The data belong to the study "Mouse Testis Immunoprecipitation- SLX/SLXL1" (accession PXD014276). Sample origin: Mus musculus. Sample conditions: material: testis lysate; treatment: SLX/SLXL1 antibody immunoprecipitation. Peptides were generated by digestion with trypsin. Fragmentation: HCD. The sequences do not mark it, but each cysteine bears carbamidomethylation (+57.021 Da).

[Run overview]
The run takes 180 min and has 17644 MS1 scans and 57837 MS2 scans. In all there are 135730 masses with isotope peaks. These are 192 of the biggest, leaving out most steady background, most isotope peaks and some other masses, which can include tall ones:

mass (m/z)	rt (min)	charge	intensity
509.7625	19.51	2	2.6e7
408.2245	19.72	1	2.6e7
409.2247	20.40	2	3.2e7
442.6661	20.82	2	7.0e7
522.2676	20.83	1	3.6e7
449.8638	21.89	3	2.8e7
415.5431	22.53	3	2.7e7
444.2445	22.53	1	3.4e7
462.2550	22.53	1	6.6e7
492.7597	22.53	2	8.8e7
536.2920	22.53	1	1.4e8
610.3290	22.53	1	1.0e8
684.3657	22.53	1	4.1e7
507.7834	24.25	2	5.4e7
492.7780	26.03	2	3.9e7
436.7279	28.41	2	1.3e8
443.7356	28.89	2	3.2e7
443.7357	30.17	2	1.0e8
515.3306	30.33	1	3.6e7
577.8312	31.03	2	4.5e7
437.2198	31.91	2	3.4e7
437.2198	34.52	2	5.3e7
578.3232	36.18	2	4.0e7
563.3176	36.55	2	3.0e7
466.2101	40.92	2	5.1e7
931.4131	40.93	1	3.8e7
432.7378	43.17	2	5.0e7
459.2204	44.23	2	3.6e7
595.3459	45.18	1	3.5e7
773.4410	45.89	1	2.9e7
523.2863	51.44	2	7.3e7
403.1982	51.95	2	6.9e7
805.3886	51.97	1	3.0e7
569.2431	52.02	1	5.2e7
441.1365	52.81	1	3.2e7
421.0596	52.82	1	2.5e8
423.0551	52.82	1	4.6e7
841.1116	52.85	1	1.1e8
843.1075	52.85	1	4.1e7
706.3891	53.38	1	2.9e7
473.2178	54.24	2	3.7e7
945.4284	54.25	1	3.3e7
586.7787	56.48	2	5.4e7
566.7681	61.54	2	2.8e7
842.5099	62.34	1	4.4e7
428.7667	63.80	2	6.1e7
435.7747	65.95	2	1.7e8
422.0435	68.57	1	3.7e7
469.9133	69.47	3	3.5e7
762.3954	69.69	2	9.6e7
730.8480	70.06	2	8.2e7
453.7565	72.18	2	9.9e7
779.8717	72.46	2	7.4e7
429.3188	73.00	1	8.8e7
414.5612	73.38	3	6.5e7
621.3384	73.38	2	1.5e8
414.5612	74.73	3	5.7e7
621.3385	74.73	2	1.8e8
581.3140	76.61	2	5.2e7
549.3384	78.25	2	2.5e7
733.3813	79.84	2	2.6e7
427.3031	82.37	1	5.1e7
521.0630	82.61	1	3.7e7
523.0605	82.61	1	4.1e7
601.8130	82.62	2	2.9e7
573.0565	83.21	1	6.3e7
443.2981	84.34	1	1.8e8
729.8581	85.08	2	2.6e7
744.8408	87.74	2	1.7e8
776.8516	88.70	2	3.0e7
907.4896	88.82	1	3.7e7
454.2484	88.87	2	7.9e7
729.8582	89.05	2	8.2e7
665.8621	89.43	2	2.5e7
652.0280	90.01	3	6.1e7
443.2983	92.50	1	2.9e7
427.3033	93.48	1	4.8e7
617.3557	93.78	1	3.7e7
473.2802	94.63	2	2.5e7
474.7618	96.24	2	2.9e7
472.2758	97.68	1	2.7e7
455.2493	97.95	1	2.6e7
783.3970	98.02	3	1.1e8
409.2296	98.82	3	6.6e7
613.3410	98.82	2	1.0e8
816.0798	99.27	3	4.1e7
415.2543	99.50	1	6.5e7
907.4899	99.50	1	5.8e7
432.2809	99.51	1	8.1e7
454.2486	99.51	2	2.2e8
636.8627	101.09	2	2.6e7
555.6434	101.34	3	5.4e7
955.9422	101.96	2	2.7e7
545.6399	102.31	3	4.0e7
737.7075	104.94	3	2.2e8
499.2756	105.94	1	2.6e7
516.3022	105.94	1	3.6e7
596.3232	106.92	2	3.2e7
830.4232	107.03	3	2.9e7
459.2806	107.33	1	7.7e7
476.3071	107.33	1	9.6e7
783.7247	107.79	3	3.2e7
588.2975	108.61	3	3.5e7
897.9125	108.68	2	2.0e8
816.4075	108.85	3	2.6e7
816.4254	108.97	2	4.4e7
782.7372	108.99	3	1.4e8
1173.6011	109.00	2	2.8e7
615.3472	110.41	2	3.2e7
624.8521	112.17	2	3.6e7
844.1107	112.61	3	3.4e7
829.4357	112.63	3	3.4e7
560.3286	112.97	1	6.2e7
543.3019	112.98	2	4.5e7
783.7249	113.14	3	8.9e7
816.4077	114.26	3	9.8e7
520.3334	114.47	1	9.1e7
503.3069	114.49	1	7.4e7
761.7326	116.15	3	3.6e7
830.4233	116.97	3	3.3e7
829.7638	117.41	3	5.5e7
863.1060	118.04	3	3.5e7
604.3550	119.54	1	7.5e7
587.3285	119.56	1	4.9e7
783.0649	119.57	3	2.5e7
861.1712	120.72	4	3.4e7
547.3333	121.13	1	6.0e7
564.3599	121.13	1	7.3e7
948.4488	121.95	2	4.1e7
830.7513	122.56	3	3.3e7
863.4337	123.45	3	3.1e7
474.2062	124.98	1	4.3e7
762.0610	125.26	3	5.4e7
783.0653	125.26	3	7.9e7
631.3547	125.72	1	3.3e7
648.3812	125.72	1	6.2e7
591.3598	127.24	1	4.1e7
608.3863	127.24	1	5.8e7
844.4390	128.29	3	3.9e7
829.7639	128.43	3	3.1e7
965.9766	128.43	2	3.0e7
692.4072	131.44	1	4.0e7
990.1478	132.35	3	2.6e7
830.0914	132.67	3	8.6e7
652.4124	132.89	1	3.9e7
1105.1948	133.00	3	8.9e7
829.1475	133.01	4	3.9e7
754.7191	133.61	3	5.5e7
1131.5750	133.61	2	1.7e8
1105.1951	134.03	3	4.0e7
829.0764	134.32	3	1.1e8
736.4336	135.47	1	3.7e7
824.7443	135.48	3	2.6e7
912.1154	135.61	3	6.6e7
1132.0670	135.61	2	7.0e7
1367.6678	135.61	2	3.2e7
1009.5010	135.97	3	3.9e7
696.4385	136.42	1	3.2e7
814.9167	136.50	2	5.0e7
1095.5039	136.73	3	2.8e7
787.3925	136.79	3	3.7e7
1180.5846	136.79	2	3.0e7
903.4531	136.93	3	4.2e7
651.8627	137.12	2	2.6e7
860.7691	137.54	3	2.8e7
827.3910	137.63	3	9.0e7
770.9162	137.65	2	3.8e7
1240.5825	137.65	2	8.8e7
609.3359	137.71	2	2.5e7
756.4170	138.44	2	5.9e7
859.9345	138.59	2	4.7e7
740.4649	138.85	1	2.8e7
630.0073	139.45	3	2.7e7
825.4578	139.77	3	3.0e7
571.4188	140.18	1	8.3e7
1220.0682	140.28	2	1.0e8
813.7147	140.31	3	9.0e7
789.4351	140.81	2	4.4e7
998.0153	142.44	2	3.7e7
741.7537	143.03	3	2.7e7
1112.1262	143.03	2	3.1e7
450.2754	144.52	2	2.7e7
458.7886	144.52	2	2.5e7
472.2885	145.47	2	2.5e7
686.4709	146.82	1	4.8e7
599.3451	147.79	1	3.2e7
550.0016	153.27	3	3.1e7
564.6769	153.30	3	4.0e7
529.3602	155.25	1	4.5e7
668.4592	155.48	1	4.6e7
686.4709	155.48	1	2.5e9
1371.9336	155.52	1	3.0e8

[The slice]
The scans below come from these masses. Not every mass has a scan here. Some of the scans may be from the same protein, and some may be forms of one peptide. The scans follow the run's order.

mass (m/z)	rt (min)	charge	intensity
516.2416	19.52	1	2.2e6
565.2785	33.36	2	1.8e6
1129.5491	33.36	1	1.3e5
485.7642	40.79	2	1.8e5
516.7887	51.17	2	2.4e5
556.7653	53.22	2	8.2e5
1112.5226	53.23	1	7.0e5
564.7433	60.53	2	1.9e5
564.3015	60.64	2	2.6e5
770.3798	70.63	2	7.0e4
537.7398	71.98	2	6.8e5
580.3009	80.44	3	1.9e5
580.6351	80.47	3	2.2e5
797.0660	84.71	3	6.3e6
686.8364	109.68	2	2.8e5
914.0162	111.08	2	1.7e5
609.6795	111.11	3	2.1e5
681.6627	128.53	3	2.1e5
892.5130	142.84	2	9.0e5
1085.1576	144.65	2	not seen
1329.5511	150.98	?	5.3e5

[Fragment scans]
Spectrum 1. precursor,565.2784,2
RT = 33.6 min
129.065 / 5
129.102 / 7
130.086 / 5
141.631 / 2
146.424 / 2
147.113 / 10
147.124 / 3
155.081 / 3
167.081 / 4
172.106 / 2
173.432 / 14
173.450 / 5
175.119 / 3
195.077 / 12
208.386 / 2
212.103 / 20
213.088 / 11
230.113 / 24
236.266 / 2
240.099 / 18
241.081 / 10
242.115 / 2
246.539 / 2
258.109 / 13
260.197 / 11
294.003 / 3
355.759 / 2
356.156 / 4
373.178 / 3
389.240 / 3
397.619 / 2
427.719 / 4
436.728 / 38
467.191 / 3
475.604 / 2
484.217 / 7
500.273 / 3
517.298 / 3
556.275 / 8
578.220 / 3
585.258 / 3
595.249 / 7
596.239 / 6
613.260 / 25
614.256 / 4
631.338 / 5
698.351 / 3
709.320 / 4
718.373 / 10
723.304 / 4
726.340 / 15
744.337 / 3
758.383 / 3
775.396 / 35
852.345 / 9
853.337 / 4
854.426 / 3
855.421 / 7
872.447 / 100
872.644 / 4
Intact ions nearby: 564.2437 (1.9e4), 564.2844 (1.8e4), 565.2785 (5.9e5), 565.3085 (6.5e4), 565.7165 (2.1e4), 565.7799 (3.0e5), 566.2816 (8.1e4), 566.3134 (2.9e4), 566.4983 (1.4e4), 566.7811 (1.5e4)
Candidate: QEPGSNQEIK
Match confidence: 99%
From: Phospholipid hydroperoxide glutathione peroxidase GPX4 (Gpx4, O70325)
Peak identities: y1-18 129.102 | y1-17 130.086 | y1 147.113 | internal PG 155.081 | a2 230.113 | b2-18 240.099 | b2-17 241.081 | internal PGS 242.115 | b2 258.109 | y2 260.197 | internal PGSN 356.156 | y3 389.240 | y8-18(2+) 427.719 | y8(2+) 436.728 | internal PGSNQ 484.217 | y4-17 500.273 | y4 517.298 | p-18(2+) 556.275 | b6-18 595.249 | b6 613.260 | y5 631.338 | y6 718.373 | b7-18 723.304 | y7 775.396 | b8-18 852.345 | b8-17 853.337 | y8-17 855.421 | y8 872.447

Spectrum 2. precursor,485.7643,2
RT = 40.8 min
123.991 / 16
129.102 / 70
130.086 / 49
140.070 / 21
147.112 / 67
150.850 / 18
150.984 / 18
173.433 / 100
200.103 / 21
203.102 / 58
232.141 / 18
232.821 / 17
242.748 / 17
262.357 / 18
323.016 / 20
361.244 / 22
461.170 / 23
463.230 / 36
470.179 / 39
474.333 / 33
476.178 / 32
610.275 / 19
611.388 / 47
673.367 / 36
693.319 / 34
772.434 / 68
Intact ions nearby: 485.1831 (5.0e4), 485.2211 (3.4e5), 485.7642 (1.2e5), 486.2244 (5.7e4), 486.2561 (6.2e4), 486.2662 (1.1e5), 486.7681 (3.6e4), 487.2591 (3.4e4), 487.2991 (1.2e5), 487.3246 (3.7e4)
Candidate: TEEHLTLK
Match confidence: 98%
From: Spermatogenesis-associated protein 21 (Spata21, Q8BHW6)
Peak identities: y1-18 129.102 | y1-17 130.086 | y1 147.112 | a2 203.102 | y3 361.244 | y4 474.333 | b5 610.275 | y5 611.388 | b6-18 693.319

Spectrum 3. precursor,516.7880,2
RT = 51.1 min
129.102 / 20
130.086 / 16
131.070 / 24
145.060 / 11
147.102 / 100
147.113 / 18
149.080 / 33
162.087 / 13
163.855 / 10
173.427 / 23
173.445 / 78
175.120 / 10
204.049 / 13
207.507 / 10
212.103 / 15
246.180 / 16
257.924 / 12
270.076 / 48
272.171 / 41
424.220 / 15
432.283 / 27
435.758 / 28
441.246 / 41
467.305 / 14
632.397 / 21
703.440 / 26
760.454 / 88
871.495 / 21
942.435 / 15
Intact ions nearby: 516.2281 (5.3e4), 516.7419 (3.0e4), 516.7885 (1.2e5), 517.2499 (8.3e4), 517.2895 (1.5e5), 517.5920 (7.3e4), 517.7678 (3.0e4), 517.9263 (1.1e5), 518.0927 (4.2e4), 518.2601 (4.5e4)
Candidate: SGQGASLSVVK
Match confidence: 99%
From: Endosome-associated-trafficking regulator 1 (Entr1, A2AIW0)
Peak identities: y1-18 129.102 | y1-17 130.086 | b2 145.060 | y1 147.113 | y2 246.180 | y4 432.283 | y9-18(2+) 435.758 | y6 632.397 | y7 703.440 | y8 760.454 | y9-17 871.495

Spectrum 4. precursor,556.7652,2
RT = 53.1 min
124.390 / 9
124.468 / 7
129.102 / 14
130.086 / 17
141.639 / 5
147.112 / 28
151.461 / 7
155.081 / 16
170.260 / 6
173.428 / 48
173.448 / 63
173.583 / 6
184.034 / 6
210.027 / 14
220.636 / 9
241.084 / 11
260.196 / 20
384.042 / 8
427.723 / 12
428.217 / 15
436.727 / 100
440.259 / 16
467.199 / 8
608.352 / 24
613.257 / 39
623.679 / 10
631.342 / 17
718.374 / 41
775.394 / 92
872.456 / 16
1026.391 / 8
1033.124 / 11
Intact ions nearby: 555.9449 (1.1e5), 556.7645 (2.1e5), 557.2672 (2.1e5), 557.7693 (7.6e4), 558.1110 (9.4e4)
Against scan 1, the neutral mass is about 17.03 Da lighter. Recurring here: that scan's y1, y2, y5, y6, y7, y8 and y8(2+). Shifted by that mass: that scan's b2 to 241.084.
Candidate: [-17.0265]-QEPGSNQEIK
Match confidence: 99%
From: Phospholipid hydroperoxide glutathione peroxidase GPX4 (Gpx4, O70325)
Peak identities: y1-18 129.102 | y1-17 130.086 | y1 147.112 | internal PG 155.081 | b2 241.084 | y2 260.196 | y8-18(2+) 427.723 | y8-17(2+) 428.217 | y8(2+) 436.727 | internal PGSNQE 613.257 | y5 631.342 | y6 718.374 | y7 775.394 | y8 872.456

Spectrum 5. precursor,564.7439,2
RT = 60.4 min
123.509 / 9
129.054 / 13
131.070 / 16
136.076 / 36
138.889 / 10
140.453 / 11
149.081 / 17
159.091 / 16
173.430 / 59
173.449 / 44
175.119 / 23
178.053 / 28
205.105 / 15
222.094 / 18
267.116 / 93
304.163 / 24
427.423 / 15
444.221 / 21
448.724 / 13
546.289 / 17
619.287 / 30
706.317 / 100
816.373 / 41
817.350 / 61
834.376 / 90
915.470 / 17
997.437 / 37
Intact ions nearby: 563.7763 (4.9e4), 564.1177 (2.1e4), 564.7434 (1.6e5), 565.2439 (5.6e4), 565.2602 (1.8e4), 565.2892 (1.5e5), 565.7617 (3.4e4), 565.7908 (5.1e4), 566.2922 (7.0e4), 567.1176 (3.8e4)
Candidate: MYQSWEER
Match confidence: 99%
From: Spermatogenesis-associated protein 21 (Spata21, Q8BHW6)
Peak identities: imm Y 136.076 | imm W 159.091 | y1 175.119 | a2 267.116 | y2 304.163 | y4 619.287 | y5 706.317 | y6-18 816.373 | y6-17 817.350 | y6 834.376 | y7 997.437

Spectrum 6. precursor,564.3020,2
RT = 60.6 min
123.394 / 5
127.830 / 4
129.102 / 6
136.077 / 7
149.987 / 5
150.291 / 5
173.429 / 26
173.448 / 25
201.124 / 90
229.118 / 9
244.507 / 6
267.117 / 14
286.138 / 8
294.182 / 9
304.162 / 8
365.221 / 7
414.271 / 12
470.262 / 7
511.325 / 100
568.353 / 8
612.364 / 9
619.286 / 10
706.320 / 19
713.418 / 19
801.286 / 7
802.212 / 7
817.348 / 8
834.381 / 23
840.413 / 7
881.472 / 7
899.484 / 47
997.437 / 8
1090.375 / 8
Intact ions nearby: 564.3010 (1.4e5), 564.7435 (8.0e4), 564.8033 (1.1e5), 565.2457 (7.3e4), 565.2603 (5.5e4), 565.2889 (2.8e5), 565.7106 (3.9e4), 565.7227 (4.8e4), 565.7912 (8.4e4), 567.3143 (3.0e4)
Candidate: DIGETTPPVAK
Match confidence: 99%
From: Testis-specific gene A8 protein (Tsga8, Q9JJL0)
Peak identities: y1-18 129.102 | a2 201.124 | b2 229.118 | b3 286.138 | internal PPV 294.182 | y4 414.271 | y5 511.325 | y7 713.418 | y9-18 881.472 | y9 899.484

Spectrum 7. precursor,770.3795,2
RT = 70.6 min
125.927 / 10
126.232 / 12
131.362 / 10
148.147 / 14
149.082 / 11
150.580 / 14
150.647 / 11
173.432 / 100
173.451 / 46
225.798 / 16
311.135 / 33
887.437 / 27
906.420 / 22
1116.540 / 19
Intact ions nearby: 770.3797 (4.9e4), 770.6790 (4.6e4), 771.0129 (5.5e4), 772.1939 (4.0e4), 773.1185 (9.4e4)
Candidate: [-17.0265]-QQALSAAGTQGPANSR
Match confidence: 60%
From: Spermatogenesis-associated protein 21 (Spata21, Q8BHW6), if the peptide is right
Peak identities: b3 311.135 | y9 887.437 | y12 1116.540

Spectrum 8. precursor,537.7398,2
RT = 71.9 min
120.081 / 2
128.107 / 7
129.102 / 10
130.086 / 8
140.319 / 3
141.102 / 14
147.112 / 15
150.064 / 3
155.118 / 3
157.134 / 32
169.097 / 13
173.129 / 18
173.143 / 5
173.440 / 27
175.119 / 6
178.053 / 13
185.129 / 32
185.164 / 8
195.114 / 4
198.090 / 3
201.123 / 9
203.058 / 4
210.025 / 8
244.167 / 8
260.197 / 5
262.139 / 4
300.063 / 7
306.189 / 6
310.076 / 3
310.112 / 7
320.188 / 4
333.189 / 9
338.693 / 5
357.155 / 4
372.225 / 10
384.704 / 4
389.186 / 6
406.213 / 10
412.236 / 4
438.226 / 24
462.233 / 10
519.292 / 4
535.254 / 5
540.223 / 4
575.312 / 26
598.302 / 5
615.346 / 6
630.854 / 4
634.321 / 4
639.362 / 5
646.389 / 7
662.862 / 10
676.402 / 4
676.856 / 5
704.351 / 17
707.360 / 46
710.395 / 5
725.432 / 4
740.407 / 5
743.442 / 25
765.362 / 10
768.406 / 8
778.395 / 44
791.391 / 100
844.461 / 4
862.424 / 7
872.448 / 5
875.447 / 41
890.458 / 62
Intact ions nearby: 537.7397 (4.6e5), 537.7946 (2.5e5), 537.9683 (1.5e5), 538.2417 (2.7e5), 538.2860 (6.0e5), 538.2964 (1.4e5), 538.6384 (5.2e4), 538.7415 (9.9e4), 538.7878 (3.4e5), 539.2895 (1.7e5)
Candidate: DGHMVCLDK
Match confidence: 75%
From: Phospholipid hydroperoxide glutathione peroxidase GPX4 (Gpx4, O70325), if the peptide is right
Peak identities: y1-18 129.102 | y1-17 130.086 | y1 147.112 | y2 262.139 | b3 310.112 | y4 535.254 | b5 540.223 | y5 634.321 | y6 765.362

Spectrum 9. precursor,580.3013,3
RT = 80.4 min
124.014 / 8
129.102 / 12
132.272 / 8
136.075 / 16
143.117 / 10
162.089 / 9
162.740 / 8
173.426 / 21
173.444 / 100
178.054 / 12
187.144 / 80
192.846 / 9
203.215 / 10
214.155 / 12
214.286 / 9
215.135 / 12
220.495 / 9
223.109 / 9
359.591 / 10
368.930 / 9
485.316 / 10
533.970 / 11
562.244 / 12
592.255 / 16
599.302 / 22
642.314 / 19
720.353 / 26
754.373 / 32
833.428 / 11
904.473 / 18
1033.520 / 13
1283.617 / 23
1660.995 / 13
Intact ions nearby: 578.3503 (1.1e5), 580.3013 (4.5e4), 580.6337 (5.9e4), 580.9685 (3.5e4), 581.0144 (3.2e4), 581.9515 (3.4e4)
Candidate: TLQISYEALKDENSK
Match confidence: 99%
From: Endosome-associated-trafficking regulator 1 (Entr1, A2AIW0)
Peak identities: y1-18 129.102 | imm Y 136.075 | a2 187.144 | b2 215.135 | y5 592.255 | y11(2+) 642.314 | y6 720.353 | y13-17(2+) 754.373 | y7 833.428 | y8 904.473 | y9 1033.520 | y11 1283.617

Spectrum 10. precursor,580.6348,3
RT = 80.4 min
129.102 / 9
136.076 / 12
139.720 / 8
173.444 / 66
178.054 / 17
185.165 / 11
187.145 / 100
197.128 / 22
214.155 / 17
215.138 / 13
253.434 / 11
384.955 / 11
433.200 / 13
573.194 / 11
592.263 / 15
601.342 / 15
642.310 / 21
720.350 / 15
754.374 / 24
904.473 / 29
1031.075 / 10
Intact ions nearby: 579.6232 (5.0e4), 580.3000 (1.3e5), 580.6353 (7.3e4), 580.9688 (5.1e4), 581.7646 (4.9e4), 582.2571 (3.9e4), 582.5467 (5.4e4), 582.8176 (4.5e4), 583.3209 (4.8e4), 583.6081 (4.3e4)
Candidate: TLQISYEALKDENSK with an M+1 precursor
Match confidence: 90%
From: Endosome-associated-trafficking regulator 1 (Entr1, A2AIW0)
Peak identities: y1-18 129.102 | imm Y 136.076 | a2 187.145 | b2-18 197.128 | b2 215.138 | y5 592.263 | y11(2+) 642.310 | y6 720.350 | y13-17(2+) 754.374 | y8 904.473

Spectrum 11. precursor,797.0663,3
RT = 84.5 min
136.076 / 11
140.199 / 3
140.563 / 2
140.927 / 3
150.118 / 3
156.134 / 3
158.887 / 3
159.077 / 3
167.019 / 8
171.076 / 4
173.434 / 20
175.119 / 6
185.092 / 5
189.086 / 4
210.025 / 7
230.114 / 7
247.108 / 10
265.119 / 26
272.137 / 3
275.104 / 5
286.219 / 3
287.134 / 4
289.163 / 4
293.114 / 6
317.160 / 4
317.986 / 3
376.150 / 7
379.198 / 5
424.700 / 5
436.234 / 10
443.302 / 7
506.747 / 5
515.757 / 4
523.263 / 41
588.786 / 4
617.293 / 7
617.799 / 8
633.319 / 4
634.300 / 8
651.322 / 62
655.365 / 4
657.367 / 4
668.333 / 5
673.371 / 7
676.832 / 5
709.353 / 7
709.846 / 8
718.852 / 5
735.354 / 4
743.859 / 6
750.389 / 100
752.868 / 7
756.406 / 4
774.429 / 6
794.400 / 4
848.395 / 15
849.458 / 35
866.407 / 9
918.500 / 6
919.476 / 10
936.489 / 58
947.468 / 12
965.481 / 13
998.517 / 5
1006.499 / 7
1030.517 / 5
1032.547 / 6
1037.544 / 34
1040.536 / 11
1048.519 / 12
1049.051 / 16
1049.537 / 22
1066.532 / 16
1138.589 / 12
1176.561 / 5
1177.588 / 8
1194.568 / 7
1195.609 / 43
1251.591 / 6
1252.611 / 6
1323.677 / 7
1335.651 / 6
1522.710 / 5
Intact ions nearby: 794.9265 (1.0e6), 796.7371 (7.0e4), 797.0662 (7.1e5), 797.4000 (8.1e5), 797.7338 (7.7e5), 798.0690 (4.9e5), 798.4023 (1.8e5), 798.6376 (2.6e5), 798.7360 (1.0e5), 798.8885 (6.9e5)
Candidate: YLKLWDTETGQCISRFTNR with an M+1 precursor
Match confidence: 30%
From: Pre-mRNA-processing factor 17 (Cdc40, Q9DC48), if the peptide is right
Peak identities: imm Y 136.076 | y1 175.119 | y2-17 272.137 | y2 289.163 | b11(2+) 668.333 | b14(2+) 848.395 | b8 1049.537 | b11 1335.651

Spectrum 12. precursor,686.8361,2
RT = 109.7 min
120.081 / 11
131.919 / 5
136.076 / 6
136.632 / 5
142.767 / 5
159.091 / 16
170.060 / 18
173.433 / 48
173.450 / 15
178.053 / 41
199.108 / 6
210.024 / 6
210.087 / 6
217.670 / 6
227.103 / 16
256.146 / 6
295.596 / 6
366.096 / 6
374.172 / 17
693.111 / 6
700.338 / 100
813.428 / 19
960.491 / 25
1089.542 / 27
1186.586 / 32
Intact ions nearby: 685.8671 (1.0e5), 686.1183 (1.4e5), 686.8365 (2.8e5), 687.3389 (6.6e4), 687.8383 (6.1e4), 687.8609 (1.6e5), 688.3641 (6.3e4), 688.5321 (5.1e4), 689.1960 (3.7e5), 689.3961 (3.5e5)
Candidate: WPEFLPQGNER
Match confidence: 99%
From: Spermatogenesis-associated protein 21 (Spata21, Q8BHW6)
Peak identities: imm F 120.081 | imm W 159.091 | internal PE-28 199.108 | internal PE 227.103 | a2 256.146 | internal PEF 374.172 | y6 700.338 | y7 813.428 | y8 960.491 | y9 1089.542 | y10 1186.586

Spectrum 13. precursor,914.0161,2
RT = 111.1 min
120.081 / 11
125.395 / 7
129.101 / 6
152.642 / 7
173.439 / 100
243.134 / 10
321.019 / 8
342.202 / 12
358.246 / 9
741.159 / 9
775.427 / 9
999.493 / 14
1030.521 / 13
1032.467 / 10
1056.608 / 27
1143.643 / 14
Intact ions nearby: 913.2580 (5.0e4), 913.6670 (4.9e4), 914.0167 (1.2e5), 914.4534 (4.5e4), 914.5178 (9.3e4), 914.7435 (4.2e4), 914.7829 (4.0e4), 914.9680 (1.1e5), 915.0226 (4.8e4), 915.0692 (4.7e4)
Candidate: EIVLTQSPAITAASLGQK
Match confidence: 90%
From: Ig kappa chain V-VI region XRPC 44 (P01675)
Peak identities: y1-18 129.101 | b2 243.134 | b3 342.202 | y8 775.427 | y11 1056.608 | y12 1143.643

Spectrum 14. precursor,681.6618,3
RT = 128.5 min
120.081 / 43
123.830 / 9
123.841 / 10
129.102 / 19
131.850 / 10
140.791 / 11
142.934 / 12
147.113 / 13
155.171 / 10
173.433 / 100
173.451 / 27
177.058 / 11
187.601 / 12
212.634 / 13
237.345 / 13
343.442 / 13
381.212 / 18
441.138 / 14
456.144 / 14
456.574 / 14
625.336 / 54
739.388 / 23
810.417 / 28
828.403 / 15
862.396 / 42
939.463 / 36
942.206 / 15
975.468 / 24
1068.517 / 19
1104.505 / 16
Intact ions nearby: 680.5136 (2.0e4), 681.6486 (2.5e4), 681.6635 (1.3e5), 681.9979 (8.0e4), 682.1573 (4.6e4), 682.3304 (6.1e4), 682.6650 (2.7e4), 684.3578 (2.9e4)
Candidate: FGGDKLEDLEEANPFSFK
Match confidence: 90%
From: Endosome-associated-trafficking regulator 1 (Entr1, A2AIW0)
Peak identities: imm F 120.081 | y1-18 129.102 | y1 147.113 | y3 381.212 | y5 625.336 | y6 739.388 | y7 810.417 | b8 862.396 | y8 939.463 | b9 975.468 | y9 1068.517 | b10 1104.505

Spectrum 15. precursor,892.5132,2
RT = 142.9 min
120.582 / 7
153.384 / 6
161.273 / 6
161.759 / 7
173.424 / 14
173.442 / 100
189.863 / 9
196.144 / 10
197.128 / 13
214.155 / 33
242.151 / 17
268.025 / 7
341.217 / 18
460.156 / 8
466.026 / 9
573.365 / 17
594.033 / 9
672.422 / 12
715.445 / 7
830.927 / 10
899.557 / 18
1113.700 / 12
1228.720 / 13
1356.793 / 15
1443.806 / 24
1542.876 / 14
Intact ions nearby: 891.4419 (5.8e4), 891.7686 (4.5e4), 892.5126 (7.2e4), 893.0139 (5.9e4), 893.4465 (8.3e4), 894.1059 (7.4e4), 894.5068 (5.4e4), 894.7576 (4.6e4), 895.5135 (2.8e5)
Candidate: QLVSGADTLNLVAEILK
Match confidence: 99%
From: Endosome-associated-trafficking regulator 1 (Entr1, A2AIW0)
Peak identities: a2 214.155 | b2 242.151 | b3 341.217 | y5 573.365 | y6 672.422 | y8 899.557 | y10 1113.700 | y11 1228.720 | y13 1356.793 | y14 1443.806 | y15 1542.876

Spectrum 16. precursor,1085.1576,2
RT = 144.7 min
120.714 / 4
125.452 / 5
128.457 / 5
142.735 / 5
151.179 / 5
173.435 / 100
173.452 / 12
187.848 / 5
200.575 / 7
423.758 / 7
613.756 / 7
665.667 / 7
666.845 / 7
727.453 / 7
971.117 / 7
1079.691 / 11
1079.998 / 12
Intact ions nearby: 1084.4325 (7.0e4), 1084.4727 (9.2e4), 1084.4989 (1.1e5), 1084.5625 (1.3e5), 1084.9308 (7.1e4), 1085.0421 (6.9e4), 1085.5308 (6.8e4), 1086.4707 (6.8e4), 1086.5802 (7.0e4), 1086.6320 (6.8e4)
Candidate: no reliable match

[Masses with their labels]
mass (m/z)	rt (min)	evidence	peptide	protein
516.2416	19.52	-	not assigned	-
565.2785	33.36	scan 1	QEPGSNQEIK	Gpx4
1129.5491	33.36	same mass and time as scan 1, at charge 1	QEPGSNQEIK	Gpx4
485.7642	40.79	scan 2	TEEHLTLK	Spata21
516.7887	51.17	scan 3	SGQGASLSVVK	Entr1
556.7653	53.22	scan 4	[-17.0265]-QEPGSNQEIK	Gpx4
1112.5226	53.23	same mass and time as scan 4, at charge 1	[-17.0265]-QEPGSNQEIK	Gpx4
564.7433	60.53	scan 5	MYQSWEER	Spata21
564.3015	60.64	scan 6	DIGETTPPVAK	Tsga8
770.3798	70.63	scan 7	[-17.0265]-QQALSAAGTQGPANSR (uncertain)	Spata21, if the peptide is right
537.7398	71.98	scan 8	DGHMVCLDK (uncertain)	Gpx4, if the peptide is right
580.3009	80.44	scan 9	TLQISYEALKDENSK	Entr1
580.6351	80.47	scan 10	TLQISYEALKDENSK with an M+1 precursor	Entr1
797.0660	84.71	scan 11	YLKLWDTETGQCISRFTNR with an M+1 precursor (only a guess)	Cdc40, if the peptide is right
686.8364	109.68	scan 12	WPEFLPQGNER	Spata21
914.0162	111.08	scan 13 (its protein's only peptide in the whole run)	EIVLTQSPAITAASLGQK	Ig kappa chain V-VI region XRPC 44 (P01675) (rests on one peptide)
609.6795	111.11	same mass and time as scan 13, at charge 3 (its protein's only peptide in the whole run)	EIVLTQSPAITAASLGQK	Ig kappa chain V-VI region XRPC 44 (P01675) (rests on one peptide)
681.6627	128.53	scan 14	FGGDKLEDLEEANPFSFK	Entr1
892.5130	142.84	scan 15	QLVSGADTLNLVAEILK	Entr1
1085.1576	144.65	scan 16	not assigned	-
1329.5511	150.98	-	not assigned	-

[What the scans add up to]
- Scans 2, 5 and 12: 3 peptides of Spermatogenesis-associated protein 21 (Spata21, Q8BHW6). These scans cover residues 385-395 and 415-430 of its 681 residues. Scan 7 may belong here too.
- Scans 3, 9, 10, 14 and 15: 4 peptides of Endosome-associated-trafficking regulator 1 (Entr1, A2AIW0). These scans cover residues 95-112, 264-278, 369-379 and 402-418 of its 432 residues.